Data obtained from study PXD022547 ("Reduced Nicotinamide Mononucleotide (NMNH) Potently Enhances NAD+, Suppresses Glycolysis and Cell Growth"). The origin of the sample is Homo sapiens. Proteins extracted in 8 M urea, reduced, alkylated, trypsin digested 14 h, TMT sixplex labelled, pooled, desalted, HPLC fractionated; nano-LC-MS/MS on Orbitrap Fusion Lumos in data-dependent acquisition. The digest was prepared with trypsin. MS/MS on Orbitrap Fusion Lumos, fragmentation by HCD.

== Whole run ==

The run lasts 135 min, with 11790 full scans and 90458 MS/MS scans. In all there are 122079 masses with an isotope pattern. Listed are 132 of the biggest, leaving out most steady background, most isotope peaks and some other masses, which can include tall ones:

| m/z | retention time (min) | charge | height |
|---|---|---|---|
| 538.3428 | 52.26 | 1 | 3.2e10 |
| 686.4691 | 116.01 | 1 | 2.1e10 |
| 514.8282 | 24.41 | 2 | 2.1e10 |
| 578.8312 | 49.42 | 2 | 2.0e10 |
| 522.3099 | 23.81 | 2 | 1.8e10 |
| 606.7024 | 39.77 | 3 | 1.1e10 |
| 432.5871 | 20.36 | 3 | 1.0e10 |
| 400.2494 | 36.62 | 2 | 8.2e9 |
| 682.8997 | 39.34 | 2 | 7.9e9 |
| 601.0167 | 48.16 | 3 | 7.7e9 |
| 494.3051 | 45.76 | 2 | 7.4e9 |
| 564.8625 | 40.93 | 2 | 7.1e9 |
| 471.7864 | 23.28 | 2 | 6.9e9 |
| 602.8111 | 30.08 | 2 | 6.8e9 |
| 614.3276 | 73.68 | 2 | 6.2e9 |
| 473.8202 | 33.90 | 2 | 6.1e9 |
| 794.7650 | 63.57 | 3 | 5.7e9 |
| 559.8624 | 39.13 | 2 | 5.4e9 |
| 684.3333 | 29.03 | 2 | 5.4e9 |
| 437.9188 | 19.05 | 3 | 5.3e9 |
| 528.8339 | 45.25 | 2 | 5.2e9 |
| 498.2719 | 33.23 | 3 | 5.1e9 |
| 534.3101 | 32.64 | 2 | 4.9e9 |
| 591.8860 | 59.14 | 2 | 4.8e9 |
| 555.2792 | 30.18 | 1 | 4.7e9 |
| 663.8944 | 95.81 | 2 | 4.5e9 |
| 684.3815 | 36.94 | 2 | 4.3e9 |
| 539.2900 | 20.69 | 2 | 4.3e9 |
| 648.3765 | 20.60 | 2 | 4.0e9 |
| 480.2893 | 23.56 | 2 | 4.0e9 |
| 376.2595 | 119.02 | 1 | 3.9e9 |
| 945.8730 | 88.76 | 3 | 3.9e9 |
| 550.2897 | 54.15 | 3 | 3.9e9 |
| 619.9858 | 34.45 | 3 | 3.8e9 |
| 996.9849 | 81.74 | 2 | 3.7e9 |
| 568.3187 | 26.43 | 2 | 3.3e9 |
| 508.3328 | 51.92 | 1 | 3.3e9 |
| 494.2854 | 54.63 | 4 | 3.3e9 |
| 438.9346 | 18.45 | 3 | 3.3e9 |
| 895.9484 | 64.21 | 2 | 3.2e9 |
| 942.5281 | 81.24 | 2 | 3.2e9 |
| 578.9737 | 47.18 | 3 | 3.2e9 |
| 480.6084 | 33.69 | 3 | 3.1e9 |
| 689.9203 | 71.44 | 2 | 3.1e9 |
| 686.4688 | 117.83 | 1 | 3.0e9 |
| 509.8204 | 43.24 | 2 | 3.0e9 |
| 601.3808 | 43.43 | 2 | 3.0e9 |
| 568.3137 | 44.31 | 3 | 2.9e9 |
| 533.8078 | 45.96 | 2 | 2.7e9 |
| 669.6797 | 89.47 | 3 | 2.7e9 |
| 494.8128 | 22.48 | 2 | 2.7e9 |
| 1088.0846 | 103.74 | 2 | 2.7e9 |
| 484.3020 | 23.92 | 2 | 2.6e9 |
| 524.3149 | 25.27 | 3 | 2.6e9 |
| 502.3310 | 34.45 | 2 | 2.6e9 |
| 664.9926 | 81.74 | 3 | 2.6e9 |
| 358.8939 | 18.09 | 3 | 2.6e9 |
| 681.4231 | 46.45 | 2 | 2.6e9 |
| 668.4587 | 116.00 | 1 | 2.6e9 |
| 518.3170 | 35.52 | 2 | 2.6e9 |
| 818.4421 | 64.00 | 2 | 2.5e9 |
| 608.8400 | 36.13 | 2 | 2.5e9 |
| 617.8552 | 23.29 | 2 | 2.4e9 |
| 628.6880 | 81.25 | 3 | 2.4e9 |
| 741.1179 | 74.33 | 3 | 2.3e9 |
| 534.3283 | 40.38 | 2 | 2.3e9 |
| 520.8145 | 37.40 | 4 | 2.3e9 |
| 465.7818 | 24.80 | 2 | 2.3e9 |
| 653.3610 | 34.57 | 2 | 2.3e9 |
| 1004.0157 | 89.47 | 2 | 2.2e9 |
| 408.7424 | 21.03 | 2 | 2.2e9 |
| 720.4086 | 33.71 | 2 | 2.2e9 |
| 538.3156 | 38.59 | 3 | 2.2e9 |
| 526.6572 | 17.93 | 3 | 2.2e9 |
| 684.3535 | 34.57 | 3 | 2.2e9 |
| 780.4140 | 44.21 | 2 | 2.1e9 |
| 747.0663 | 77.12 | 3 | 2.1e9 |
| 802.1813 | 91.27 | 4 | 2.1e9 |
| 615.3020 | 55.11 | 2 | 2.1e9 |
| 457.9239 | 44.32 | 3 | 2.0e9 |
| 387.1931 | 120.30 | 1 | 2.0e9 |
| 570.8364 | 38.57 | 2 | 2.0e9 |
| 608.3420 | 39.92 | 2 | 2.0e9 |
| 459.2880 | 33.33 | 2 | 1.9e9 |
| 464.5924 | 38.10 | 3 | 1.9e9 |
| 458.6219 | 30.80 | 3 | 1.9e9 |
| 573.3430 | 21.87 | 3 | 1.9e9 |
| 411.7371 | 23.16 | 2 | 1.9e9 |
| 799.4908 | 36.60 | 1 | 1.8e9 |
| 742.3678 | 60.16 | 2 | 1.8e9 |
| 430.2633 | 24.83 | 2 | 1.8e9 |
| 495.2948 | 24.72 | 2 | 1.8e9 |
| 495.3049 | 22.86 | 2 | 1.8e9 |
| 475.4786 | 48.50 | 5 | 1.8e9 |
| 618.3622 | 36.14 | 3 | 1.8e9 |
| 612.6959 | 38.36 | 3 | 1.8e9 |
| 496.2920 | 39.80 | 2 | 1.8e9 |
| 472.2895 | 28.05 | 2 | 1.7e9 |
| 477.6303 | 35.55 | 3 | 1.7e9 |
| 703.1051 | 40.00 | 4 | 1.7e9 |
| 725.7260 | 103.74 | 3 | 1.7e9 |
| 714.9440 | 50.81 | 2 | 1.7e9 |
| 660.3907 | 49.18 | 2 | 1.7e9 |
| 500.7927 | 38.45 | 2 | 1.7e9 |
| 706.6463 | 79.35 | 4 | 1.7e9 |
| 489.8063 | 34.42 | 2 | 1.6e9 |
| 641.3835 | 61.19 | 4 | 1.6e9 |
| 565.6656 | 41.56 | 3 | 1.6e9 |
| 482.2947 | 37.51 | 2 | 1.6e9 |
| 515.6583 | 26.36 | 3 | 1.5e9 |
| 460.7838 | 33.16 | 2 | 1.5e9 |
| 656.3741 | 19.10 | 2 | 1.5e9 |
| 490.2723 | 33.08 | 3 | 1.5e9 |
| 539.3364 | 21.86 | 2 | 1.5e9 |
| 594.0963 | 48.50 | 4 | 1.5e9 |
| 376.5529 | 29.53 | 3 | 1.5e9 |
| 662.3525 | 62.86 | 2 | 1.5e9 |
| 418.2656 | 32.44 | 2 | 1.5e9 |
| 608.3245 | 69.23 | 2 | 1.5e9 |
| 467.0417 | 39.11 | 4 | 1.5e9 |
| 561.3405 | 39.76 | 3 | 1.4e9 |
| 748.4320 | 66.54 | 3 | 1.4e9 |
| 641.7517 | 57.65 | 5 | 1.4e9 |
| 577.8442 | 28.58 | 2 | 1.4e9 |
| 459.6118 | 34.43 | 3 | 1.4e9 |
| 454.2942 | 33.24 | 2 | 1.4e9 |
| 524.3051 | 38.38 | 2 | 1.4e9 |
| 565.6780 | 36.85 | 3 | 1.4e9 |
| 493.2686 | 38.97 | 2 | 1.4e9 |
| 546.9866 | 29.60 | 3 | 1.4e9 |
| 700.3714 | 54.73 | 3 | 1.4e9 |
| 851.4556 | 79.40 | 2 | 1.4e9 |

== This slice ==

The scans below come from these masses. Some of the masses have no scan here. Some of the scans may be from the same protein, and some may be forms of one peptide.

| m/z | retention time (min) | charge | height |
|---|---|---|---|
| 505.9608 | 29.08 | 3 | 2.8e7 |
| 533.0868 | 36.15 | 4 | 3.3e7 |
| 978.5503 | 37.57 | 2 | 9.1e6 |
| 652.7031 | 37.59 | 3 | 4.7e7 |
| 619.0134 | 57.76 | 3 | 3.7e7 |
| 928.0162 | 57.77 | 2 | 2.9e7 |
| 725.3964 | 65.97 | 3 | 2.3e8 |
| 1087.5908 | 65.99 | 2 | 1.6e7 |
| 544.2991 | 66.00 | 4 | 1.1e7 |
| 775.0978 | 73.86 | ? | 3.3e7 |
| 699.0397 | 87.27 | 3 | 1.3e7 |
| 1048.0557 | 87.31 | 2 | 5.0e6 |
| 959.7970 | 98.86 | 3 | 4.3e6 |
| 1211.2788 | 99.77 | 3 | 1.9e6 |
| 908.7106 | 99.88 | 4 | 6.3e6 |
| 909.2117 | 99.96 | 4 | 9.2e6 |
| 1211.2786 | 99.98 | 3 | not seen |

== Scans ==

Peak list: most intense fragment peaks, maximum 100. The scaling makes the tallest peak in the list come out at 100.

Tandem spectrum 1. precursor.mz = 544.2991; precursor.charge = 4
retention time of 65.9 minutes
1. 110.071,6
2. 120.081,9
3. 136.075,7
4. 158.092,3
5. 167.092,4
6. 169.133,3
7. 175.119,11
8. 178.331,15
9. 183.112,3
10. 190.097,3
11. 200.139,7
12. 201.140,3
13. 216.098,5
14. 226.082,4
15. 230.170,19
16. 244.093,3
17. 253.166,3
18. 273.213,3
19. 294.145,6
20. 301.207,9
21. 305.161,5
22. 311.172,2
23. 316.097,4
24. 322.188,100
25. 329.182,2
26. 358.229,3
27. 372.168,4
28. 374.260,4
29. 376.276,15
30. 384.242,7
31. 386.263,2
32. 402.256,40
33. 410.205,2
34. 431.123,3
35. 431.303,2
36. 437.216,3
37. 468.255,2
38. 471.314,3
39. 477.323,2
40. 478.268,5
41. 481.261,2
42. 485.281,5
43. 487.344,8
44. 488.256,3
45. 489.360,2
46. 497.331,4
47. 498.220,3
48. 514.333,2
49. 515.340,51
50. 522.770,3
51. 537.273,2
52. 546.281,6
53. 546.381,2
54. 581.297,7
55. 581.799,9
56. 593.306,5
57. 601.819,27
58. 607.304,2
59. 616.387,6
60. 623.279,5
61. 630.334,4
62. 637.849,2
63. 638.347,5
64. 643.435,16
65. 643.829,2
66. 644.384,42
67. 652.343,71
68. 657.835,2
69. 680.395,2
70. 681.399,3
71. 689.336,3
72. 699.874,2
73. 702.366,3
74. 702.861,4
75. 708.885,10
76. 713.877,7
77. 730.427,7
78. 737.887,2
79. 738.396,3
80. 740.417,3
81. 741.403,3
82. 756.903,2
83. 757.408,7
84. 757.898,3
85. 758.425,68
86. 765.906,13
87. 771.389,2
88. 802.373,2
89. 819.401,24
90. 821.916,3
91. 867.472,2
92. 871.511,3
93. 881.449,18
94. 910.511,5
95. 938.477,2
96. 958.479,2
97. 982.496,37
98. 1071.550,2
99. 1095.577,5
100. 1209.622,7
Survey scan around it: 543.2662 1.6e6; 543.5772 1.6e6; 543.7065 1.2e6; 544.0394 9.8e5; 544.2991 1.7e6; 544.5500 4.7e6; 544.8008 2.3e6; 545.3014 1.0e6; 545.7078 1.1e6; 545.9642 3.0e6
Peak assignments:
  175.119 y1
  322.188 y2
  437.216 y3
  623.279 y5
  819.401 y7
  410.205 y7²⁺
  488.256 y8²⁺
  601.819 y10²⁺
  652.343 y11²⁺
  708.885 y12²⁺
  765.906 y13²⁺
  301.207 b1
  402.256 b2
  515.340 b3
  644.384 b4
  758.425 b5
  871.511 b6
  158.092 y1-NH3
  305.161 y2-NH3
  802.373 y7-NH3
  958.479 y8-NH3
  1071.550 y9-NH3
  593.306 y10-NH3²⁺
  643.829 y11-NH3²⁺
  699.874 y12-H2O²⁺
  756.903 y13-H2O²⁺
  821.916 y14-NH3²⁺
  384.242 b2-H2O
  497.331 b3-H2O
  740.417 b5-H2O
  741.403 b5-NH3
  273.213 a1
  374.260 a2
  487.344 a3
  616.387 a4
  730.427 a5
  216.098 internal TN
  226.082 internal EN-H2O
  244.093 internal EN
  311.172 internal NIT-H2O
  329.182 internal NIT
  485.281 internal TNLR
  498.220 internal PVGED
  120.081 imm F
  230.170 tag ion
Best match: [+229.1629]-ATLENITNLRPVGEDFR, 0.99
Source protein: CXXC motif containing zinc binding protein (CZIB, Q9NWV4)

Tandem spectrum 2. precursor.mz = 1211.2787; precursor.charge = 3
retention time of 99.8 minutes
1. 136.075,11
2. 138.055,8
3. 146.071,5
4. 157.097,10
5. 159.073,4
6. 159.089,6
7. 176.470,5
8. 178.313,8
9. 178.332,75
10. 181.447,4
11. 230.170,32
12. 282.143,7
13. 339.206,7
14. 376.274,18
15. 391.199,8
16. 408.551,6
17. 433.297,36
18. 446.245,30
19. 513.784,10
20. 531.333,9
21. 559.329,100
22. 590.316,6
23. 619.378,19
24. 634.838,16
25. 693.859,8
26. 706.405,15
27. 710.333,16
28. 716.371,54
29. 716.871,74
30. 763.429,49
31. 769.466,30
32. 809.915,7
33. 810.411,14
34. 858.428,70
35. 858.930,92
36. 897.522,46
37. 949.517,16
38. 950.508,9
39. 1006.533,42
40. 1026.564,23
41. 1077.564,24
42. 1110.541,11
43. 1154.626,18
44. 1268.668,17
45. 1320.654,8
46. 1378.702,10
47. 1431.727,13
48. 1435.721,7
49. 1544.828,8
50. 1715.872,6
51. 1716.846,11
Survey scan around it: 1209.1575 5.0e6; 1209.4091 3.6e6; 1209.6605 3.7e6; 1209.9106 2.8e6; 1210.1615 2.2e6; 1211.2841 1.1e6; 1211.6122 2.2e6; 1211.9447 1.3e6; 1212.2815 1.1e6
Peak assignments:
  376.274 y1
  433.297 y2
  619.378 y3
  706.405 y4
  763.429 y5
  949.517 y6
  1006.533 y7
  1077.564 y8
  1320.654 y10
  809.915 y14²⁺
  1715.872 y15
  858.428 y15²⁺
  446.245 b2
  559.329 b3
  769.466 b5
  897.522 b6
  1026.564 b7
  1154.626 b8
  1268.668 b9
  1431.727 b10
  1544.828 b11
  531.333 a3
  282.143 internal SPP
  391.199 internal NYL
  136.075 imm Y
  159.089 imm W
  230.170 tag ion
  858.930 y15²⁺ M+1
Best match: [+229.1629]-SEIPLQEQNYLAVDSPPSGGGWAGWGSWGK[+229.1629], 0.99
Source protein: Protein NOXP20 (FAM114A1, Q8IWE2)

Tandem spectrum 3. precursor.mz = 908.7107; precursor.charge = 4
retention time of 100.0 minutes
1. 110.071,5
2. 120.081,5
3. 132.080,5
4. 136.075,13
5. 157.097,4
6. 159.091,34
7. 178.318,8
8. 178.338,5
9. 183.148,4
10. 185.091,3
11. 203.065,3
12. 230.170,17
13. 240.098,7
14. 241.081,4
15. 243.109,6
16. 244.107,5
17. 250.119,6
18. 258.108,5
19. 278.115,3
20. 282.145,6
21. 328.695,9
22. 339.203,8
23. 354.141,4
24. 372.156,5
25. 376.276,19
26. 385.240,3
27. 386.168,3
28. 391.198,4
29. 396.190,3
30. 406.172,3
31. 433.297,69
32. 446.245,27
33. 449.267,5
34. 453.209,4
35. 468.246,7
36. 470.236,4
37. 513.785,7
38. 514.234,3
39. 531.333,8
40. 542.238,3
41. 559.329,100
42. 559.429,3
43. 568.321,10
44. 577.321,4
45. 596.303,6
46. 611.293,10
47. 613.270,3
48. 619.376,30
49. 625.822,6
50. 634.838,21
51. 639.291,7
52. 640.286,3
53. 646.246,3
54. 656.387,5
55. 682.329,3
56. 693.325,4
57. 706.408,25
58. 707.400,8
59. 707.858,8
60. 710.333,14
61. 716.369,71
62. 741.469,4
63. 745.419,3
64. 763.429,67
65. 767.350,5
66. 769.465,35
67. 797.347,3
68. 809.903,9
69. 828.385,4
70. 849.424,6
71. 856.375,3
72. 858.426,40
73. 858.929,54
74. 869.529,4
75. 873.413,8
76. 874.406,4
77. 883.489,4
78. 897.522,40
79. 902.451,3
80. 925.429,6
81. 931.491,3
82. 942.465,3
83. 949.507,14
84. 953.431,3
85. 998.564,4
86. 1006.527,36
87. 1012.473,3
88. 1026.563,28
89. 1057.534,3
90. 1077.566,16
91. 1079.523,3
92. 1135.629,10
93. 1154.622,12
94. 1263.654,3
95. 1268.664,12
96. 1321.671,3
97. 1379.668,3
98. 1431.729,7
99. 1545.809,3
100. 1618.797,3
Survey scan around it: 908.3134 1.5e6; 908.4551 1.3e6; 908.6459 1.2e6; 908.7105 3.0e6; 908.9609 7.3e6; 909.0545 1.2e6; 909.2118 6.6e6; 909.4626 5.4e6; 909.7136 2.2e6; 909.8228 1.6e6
The same neutral mass as scan 2, at another charge and at about the same time. Recurring here: that scan's y3, y4, y5, y6, y7, y8, y14²⁺ and y15²⁺.
Peak assignments:
  376.276 y1
  433.297 y2
  619.376 y3
  706.408 y4
  763.429 y5
  949.507 y6
  1006.527 y7
  1077.566 y8
  1263.654 y9
  1618.797 y14
  809.903 y14²⁺
  858.426 y15²⁺
  446.245 b2
  559.329 b3
  656.387 b4
  769.465 b5
  897.522 b6
  1026.563 b7
  1154.622 b8
  1268.664 b9
  1431.729 b10
  745.419 y5-H2O
  931.491 y6-H2O
  849.424 y15-H2O²⁺
  531.333 a3
  741.469 a5
  869.529 a6
  998.564 a7
  157.097 internal SP-CO
  185.091 internal SP
  203.065 internal DS
  240.098 internal QE-H2O
  243.109 internal QN
  244.107 internal GW
  250.119 internal NY-CO
  258.108 internal QE
  278.115 internal NY
  282.145 internal SPP
  339.203 internal PLQ
  386.168 internal QEQ
  391.198 internal NYL
  396.190 internal PPSGG
  406.172 internal QNY
  453.209 internal PPSGGG
  468.246 internal PLQE
  542.238 internal PSGGGW
  596.303 internal PLQEQ
  136.075 imm Y
  159.091 imm W
  230.170 tag ion
  858.929 y15²⁺ M+1
Best match: [+229.1629]-SEIPLQEQNYLAVDSPPSGGGWAGWGSWGK[+229.1629], 0.99
Source protein: Protein NOXP20 (FAM114A1, Q8IWE2)

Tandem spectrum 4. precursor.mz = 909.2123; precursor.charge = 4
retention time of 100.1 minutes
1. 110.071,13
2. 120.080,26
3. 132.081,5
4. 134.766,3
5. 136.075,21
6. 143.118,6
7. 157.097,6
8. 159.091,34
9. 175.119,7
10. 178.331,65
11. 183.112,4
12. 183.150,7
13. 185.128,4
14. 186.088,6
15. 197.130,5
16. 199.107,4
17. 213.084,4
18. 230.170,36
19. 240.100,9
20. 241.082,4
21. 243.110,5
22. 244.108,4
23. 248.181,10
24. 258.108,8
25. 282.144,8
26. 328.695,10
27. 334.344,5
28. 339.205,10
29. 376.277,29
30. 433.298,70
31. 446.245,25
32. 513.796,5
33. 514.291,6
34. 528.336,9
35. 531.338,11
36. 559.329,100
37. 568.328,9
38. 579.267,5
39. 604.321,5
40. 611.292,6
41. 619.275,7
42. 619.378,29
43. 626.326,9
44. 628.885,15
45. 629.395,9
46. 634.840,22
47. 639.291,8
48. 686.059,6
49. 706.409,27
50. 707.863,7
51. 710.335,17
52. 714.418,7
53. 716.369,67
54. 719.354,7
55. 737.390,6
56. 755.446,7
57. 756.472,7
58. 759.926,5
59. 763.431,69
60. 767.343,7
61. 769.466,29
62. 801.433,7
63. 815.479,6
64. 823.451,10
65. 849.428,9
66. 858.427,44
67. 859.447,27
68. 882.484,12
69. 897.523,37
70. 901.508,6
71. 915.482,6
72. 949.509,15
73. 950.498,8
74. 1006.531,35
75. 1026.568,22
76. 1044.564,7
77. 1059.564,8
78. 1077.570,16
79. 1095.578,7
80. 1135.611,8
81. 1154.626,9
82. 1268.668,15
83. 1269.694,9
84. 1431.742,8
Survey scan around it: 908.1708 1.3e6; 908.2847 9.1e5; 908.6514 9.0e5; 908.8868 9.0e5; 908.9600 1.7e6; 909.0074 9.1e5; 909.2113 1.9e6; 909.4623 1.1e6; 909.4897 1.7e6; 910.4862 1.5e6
Peak assignments:
  376.277 y1
  433.298 y2
  619.378 y3
  706.409 y4
  763.431 y5
  949.509 y6
  1006.531 y7
  1077.570 y8
  858.427 y15²⁺
  446.245 b2
  559.329 b3
  769.466 b5
  897.523 b6
  1026.568 b7
  1154.626 b8
  1268.668 b9
  1431.742 b10
  1059.564 y8-H2O
  849.428 y15-H2O²⁺
  531.338 a3
  185.128 internal LA
  240.100 internal QE-H2O
  243.110 internal QN
  244.108 internal GW
  258.108 internal QE
  282.144 internal SPP
  339.205 internal PLQ
  136.075 imm Y
  159.091 imm W
  230.170 tag ion
Best match: [+229.1629]-SEIPLQEQNYLAVDSPPSGGGWAGWGSWGK[+229.1629] at M+2, 0.99
Source protein: Protein NOXP20 (FAM114A1, Q8IWE2)

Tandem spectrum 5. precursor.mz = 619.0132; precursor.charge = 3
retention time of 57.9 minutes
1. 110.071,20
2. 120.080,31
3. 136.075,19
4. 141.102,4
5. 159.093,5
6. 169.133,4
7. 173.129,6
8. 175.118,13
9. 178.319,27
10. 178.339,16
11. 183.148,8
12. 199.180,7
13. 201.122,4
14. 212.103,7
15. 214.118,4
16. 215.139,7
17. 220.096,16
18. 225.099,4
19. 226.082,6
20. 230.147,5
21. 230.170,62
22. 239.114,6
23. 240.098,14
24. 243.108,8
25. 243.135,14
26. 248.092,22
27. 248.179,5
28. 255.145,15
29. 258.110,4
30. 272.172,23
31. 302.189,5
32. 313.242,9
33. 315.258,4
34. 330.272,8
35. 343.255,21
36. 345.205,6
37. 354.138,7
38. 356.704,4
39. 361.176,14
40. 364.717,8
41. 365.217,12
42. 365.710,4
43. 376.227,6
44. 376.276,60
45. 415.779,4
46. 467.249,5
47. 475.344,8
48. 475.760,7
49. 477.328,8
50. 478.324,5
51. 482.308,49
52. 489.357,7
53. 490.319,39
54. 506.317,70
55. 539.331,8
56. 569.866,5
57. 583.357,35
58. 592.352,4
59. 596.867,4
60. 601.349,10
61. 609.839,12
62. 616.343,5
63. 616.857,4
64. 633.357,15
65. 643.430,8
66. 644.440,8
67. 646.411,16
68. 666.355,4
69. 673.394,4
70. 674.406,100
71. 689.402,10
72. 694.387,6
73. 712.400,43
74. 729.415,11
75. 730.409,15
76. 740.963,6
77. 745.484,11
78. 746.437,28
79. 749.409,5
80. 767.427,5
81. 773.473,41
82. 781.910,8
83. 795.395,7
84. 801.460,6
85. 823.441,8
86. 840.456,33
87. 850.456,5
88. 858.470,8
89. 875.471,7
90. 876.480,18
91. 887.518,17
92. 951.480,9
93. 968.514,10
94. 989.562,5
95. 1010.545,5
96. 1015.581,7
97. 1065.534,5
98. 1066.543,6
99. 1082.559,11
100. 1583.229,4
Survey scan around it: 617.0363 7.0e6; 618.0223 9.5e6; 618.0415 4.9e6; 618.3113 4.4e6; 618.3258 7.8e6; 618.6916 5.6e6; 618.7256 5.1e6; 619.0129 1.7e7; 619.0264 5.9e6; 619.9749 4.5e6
Peak assignments:
  175.118 y1
  272.172 y2
  482.308 y4
  583.357 y5
  712.400 y6
  356.704 y6²⁺
  840.456 y7
  968.514 y8
  1082.559 y9
  343.255 b1
  506.317 b2
  674.406 b4
  773.473 b5
  887.518 b6
  1015.581 b7
  255.145 y2-NH3
  694.387 y6-H2O
  951.480 y8-NH3
  475.760 y8-H2O²⁺
  1065.534 y9-NH3
  666.355 y12-H2O²⁺
  315.258 a1
  478.324 a2
  646.411 a4
  745.484 a5
  214.118 internal VN
  240.098 internal QE-H2O
  243.108 internal NQ
  258.110 internal QE
  136.075 imm Y
  230.170 tag ion
  1066.543 y9-NH3 M+1
Best match: [+229.1629]-LYPAVNQQETPLPR, 0.99
Source protein: Ran-binding protein 10 (RANBP10, Q6VN20)

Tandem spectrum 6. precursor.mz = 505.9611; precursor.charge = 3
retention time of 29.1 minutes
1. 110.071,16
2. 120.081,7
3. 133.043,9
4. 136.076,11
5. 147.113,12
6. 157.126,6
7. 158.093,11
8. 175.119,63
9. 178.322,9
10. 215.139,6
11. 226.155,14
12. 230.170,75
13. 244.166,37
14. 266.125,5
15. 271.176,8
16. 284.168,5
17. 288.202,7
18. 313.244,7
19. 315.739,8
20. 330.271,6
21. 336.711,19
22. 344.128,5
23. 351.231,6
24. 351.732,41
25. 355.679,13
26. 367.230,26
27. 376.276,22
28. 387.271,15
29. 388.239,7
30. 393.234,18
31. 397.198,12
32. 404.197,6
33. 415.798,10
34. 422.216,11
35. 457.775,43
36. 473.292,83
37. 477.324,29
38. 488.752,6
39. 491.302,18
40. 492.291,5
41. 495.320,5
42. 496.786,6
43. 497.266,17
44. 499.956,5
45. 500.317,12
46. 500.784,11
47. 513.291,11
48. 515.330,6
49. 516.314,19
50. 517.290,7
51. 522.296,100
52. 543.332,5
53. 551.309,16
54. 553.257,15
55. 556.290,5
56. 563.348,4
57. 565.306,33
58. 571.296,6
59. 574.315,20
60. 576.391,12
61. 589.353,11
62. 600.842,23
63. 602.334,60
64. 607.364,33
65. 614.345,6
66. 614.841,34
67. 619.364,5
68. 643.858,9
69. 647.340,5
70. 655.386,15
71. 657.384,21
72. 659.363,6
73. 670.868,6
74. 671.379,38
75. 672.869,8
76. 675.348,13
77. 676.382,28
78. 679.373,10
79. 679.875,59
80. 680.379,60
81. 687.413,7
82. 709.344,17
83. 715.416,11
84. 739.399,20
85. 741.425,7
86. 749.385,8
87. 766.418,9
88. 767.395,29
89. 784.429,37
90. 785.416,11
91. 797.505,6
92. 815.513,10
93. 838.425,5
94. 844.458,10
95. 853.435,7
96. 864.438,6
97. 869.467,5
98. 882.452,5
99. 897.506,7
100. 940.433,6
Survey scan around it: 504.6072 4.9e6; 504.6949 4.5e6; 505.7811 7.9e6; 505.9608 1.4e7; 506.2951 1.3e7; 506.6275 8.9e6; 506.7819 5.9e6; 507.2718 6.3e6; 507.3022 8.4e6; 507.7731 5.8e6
Peak assignments:
  175.119 y1
  288.202 y2
  387.271 y3
  516.314 y4
  336.711 y5²⁺
  457.775 y7²⁺
  522.296 y8²⁺
  473.292 b2
  602.334 b3
  715.416 b4
  844.458 b5
  500.784 b6²⁺
  565.306 b7²⁺
  614.841 b8²⁺
  671.379 b9²⁺
  158.093 y1-NH3
  271.176 y2-NH3
  655.386 y5-NH3
  784.429 y6-NH3
  513.291 y8-H2O²⁺
  571.296 y9-NH3²⁺
  330.271 a1
  499.956 p-H2O³⁺
  230.170 tag ion
Best match: K[+229.1629]DEIEREVLR, 0.90; else [+229.1629]-KDEIEREVLR, 0.05
Positional isomers that this scan does not fully resolve.
Source protein: Arginine and glutamate-rich protein 1 (ARGLU1, Q9NWB6)

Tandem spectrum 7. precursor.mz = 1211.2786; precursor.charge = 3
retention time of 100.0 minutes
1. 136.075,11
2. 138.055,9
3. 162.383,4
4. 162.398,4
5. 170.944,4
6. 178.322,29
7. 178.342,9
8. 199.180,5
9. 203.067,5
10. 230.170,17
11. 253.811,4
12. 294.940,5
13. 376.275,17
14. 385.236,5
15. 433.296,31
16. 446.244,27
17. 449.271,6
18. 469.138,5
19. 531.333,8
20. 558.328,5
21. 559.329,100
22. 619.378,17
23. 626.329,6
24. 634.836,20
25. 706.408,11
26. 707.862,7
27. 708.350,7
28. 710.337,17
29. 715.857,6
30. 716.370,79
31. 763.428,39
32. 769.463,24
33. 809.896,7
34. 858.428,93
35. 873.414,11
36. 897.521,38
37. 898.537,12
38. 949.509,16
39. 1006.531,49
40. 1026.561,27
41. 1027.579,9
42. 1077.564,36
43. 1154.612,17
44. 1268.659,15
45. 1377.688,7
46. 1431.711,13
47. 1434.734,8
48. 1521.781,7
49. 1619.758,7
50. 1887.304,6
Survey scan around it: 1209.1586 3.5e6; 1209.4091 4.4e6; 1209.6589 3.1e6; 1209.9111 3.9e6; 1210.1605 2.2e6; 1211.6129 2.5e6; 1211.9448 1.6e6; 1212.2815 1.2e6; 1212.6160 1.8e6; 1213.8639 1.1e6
Same neutral mass as scan 3, in a different charge state and at about the same time. Shared peaks include that scan's y3, y4, y5, y6, y7, y8, y14²⁺ and y15²⁺.
Peak assignments:
  376.275 y1
  433.296 y2
  619.378 y3
  706.408 y4
  763.428 y5
  949.509 y6
  1006.531 y7
  1077.564 y8
  1377.688 y11
  809.896 y14²⁺
  858.428 y15²⁺
  446.244 b2
  559.329 b3
  769.463 b5
  897.521 b6
  1026.561 b7
  1154.612 b8
  1268.659 b9
  1431.711 b10
  531.333 a3
  203.067 internal DS
  136.075 imm Y
  230.170 tag ion
Best match: [+229.1629]-SEIPLQEQNYLAVDSPPSGGGWAGWGSWGK[+229.1629], 0.99
Source protein: Protein NOXP20 (FAM114A1, Q8IWE2)

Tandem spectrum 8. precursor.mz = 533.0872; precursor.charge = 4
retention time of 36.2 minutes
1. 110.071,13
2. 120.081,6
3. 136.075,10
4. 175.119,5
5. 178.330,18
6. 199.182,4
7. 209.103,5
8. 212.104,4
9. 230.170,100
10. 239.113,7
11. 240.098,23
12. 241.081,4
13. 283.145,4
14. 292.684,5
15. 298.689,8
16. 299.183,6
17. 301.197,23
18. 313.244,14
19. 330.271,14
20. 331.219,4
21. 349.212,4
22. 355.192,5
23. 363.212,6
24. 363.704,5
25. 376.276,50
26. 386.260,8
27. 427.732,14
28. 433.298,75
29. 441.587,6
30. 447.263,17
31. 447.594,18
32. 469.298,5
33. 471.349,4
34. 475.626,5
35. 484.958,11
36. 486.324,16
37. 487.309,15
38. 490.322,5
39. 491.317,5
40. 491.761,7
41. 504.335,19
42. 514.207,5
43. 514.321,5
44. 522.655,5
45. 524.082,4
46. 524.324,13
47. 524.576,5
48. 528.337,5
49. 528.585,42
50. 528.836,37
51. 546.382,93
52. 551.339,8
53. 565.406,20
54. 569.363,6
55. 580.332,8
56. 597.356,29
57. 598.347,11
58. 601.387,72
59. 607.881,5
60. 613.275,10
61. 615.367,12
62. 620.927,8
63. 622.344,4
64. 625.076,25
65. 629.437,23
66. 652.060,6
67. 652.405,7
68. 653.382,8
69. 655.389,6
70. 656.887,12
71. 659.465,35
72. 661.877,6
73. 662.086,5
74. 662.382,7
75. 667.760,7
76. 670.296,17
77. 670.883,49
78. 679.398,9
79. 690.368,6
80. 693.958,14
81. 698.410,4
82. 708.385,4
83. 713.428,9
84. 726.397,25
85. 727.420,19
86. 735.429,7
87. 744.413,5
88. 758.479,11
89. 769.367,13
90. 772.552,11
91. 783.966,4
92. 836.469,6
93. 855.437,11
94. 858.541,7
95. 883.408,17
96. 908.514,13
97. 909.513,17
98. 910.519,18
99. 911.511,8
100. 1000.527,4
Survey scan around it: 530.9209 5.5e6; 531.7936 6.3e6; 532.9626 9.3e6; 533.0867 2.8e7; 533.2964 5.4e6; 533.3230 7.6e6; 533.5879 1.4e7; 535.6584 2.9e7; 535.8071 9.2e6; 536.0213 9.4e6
Peak assignments:
  376.276 y1
  433.298 y2
  546.382 y3
  659.465 y4
  772.552 y5
  565.406 y6²⁺
  629.437 y7²⁺
  693.958 y8²⁺
  758.479 y9²⁺
  625.076 y10³⁺
  667.760 y11³⁺
  1000.527 b6
  679.398 b7²⁺
  620.927 y7-NH3²⁺
  239.113 b2-H2O
  240.098 b2-NH3
  597.356 b3-NH3
  298.689 b3-H2O²⁺
  299.183 b3-NH3²⁺
  726.397 b4-NH3
  363.212 b4-H2O²⁺
  363.704 b4-NH3²⁺
  855.437 b5-NH3
  427.732 b5-H2O²⁺
  491.761 b6-H2O²⁺
  670.883 b7-NH3²⁺
  727.420 b8-NH3²⁺
  783.966 b9-NH3²⁺
  528.585 p-H2O⁴⁺
  528.836 p-NH3⁴⁺
  469.298 internal K[+229.1629]E-H2O
  471.349 internal K[+229.1629]I
  486.324 internal QK[+229.1629]
  487.309 internal K[+229.1629]E
  615.367 internal QK[+229.1629]E
  744.413 internal QK[+229.1629]EE
  230.170 tag ion
Best match: QQK[+229.1629]EEQK[+229.1629]IILGK[+229.1629], 0.99
Source protein: Arginine and glutamate-rich protein 1 (ARGLU1, Q9NWB6)

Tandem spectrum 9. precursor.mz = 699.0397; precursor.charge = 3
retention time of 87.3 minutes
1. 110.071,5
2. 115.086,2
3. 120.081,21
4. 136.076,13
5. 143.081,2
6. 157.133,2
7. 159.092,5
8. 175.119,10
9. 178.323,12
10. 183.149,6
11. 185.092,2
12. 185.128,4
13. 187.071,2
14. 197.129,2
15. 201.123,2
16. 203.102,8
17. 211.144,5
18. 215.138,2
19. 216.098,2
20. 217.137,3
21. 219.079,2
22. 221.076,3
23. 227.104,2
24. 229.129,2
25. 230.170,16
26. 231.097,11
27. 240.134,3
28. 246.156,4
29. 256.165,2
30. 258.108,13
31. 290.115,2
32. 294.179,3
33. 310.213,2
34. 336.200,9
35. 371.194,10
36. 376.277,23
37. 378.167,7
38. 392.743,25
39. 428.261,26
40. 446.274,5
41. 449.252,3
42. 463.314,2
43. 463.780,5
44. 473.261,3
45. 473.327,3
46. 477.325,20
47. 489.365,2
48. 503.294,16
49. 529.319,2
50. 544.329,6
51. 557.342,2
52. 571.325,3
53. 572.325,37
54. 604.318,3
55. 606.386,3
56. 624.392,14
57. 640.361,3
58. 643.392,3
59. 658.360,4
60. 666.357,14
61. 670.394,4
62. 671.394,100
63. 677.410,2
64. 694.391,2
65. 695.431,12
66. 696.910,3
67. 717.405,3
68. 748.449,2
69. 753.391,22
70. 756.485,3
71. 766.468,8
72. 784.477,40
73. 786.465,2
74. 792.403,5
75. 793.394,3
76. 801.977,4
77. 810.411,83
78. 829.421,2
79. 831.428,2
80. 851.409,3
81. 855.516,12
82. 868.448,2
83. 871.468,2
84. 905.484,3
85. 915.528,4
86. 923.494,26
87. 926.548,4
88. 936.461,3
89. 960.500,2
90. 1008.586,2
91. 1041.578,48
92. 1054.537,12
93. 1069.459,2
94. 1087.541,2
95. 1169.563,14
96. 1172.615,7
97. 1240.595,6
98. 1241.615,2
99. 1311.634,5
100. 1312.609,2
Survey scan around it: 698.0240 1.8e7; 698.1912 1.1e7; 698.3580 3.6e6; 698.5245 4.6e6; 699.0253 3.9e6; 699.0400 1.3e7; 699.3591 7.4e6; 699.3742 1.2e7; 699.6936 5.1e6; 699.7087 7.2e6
Peak assignments:
  175.119 y1
  246.156 y2
  446.274 y4
  503.294 y5
  666.357 y6
  753.391 y7
  810.411 y8
  923.494 y9
  1054.537 y10
  1169.563 y11
  1240.595 y12
  1311.634 y13
  473.261 b3
  572.325 b4
  671.394 b5
  784.477 b6
  855.516 b7
  926.548 b8
  1041.578 b9
  1172.615 b10
  229.129 y2-NH3
  428.261 y4-H2O
  792.403 y8-H2O
  905.484 y9-H2O
  766.468 b6-H2O
  544.329 a4
  756.485 a6
  115.086 internal AA-CO
  143.081 internal AA
  157.133 internal IA-CO
  185.128 internal IA
  187.071 internal AD
  201.123 internal SL
  256.165 internal GVV
  258.108 internal AAD
  371.194 internal IAAD
  136.076 imm Y
  230.170 tag ion
Best match: [+229.1629]-EGGVVIAADMLGSYGSLAR, 0.99
Source protein: Proteasome subunit beta type-4 (PSMB4, P28070)

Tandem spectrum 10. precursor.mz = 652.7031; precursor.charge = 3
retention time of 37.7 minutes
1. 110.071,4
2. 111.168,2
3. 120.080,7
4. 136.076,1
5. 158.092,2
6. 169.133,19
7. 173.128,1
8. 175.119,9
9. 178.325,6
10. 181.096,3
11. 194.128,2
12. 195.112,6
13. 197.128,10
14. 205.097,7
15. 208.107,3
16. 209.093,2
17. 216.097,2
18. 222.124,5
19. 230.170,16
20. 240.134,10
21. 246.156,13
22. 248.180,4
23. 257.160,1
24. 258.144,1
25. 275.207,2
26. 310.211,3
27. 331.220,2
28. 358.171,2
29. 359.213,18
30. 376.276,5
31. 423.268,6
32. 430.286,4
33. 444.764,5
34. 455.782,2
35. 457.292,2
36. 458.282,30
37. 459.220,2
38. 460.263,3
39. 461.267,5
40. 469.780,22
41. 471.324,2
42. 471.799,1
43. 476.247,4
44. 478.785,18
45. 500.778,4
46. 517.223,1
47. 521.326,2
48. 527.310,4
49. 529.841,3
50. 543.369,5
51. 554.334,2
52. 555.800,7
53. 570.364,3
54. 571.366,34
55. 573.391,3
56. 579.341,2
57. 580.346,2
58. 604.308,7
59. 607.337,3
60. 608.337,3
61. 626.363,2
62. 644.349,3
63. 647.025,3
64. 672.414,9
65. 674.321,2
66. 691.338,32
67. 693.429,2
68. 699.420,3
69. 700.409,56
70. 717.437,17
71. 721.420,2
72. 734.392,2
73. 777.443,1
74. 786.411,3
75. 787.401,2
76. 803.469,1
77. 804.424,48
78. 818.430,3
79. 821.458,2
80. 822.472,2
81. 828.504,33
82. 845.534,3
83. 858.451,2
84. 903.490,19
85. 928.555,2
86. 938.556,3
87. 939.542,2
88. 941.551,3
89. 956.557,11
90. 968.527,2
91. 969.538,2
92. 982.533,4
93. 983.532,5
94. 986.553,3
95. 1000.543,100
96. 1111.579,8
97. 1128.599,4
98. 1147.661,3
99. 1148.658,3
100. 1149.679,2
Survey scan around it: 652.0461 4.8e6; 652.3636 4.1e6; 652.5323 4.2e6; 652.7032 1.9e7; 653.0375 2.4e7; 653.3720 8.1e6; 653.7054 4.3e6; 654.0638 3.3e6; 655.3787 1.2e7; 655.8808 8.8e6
Peak assignments:
  175.119 y1
  246.156 y2
  476.247 y4
  604.308 y5
  691.338 y6
  804.424 y7
  903.490 y8
  1000.543 y9
  500.778 y9²⁺
  1128.599 y10
  828.504 b5
  956.557 b6
  478.785 b6²⁺
  527.310 b7²⁺
  158.092 y1-NH3
  358.171 y3-NH3
  459.220 y4-NH3
  674.321 y6-NH3
  786.411 y7-H2O
  787.401 y7-NH3
  982.533 y9-H2O
  1111.579 y10-NH3
  555.800 y10-H2O²⁺
  938.556 b6-H2O
  939.542 b6-NH3
  469.780 b6-H2O²⁺
  647.025 p-NH3³⁺
  169.133 internal PV-CO
  197.128 internal PV
  216.097 internal SQ
  310.211 internal PVL
  230.170 tag ion
  983.532 y9-H2O M+1
Best match: EVLEK[+229.1629]QPVLSQTEAR, 0.99
Source protein: Proteasome subunit beta type-4 (PSMB4, P28070)

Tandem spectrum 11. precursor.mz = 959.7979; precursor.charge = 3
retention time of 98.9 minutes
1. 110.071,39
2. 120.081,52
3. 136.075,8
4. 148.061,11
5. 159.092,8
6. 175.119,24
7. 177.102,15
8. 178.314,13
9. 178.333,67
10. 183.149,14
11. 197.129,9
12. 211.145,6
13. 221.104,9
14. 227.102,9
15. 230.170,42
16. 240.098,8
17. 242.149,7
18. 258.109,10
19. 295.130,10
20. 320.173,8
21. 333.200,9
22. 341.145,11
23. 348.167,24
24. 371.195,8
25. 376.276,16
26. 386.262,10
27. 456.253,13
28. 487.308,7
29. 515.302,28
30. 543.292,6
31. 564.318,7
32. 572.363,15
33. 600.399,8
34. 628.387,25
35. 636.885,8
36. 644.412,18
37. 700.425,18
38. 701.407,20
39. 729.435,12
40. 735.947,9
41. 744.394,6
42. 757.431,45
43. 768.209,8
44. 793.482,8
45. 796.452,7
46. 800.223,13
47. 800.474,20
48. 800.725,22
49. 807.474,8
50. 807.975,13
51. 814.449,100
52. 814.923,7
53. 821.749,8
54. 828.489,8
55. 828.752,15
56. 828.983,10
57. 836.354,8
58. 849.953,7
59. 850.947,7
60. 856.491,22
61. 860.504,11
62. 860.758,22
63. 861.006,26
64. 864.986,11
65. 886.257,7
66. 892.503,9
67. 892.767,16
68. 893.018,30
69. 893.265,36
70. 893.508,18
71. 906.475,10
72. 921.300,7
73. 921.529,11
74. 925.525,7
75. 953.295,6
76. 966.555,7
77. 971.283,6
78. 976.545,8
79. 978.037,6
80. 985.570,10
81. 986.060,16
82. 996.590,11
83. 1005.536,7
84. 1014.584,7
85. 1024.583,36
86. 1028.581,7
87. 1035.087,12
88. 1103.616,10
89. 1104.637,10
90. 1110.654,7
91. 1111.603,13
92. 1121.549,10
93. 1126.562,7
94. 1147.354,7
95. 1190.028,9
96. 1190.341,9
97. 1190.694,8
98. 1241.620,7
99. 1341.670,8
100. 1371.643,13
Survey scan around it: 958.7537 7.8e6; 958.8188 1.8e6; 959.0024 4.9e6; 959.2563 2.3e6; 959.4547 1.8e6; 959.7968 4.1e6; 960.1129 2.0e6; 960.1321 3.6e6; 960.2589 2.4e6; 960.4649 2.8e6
Peak assignments:
  148.061 y1
  295.130 y2
  836.354 y7
  386.262 b2
  515.302 b3
  628.387 b4
  757.431 b5
  814.449 b6
  1024.583 b8
  1111.603 b9
  796.452 b6-H2O
  893.508 b7-H2O
  487.308 a3
  729.435 a5
  996.590 a8
  110.071 imm H
  120.081 imm F
  159.092 imm W
  230.170 tag ion
Best match: [+229.1629]-GVEIEGPLSTETNWDIAHM[+15.9949]ISGFE, 0.90
Source protein: Proteasome subunit beta type-4 (PSMB4, P28070)

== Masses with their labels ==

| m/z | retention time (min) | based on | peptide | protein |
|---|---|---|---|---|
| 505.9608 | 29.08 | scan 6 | K[+229.1629]DEIEREVLR (site uncertain) | ARGLU1 |
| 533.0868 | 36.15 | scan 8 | QQK[+229.1629]EEQK[+229.1629]IILGK[+229.1629] | ARGLU1 |
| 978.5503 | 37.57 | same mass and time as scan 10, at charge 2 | EVLEK[+229.1629]QPVLSQTEAR | PSMB4 |
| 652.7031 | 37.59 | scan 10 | EVLEK[+229.1629]QPVLSQTEAR | PSMB4 |
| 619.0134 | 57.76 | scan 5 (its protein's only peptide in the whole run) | [+229.1629]-LYPAVNQQETPLPR | RANBP10 (rests on one peptide) |
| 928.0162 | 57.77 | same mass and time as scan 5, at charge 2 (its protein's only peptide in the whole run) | [+229.1629]-LYPAVNQQETPLPR | RANBP10 (rests on one peptide) |
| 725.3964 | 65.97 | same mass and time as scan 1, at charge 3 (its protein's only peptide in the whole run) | [+229.1629]-ATLENITNLRPVGEDFR | CZIB (rests on one peptide) |
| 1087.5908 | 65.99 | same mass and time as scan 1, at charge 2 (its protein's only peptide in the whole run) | [+229.1629]-ATLENITNLRPVGEDFR | CZIB (rests on one peptide) |
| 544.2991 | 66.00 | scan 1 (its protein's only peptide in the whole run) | [+229.1629]-ATLENITNLRPVGEDFR | CZIB (rests on one peptide) |
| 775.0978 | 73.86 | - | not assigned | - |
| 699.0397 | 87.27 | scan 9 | [+229.1629]-EGGVVIAADMLGSYGSLAR | PSMB4 |
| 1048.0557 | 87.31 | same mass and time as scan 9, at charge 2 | [+229.1629]-EGGVVIAADMLGSYGSLAR | PSMB4 |
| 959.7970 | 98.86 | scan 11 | [+229.1629]-GVEIEGPLSTETNWDIAHM[+15.9949]ISGFE | PSMB4 |
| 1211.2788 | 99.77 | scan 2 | [+229.1629]-SEIPLQEQNYLAVDSPPSGGGWAGWGSWGK[+229.1629] | FAM114A1 |
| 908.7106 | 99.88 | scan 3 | [+229.1629]-SEIPLQEQNYLAVDSPPSGGGWAGWGSWGK[+229.1629] | FAM114A1 |
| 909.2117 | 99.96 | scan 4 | [+229.1629]-SEIPLQEQNYLAVDSPPSGGGWAGWGSWGK[+229.1629] at M+2 | FAM114A1 |
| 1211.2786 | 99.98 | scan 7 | [+229.1629]-SEIPLQEQNYLAVDSPPSGGGWAGWGSWGK[+229.1629] | FAM114A1 |

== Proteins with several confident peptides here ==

- Scans 6 and 8: 2 peptides of Arginine and glutamate-rich protein 1 (ARGLU1, Q9NWB6). These scans cover residues 150-159 and 247-258 of its 273 residues.
- Scans 9, 10 and 11: 3 peptides of Proteasome subunit beta type-4 (PSMB4, P28070). These scans cover residues 62-80, 197-211 and 241-264 of its 264 residues.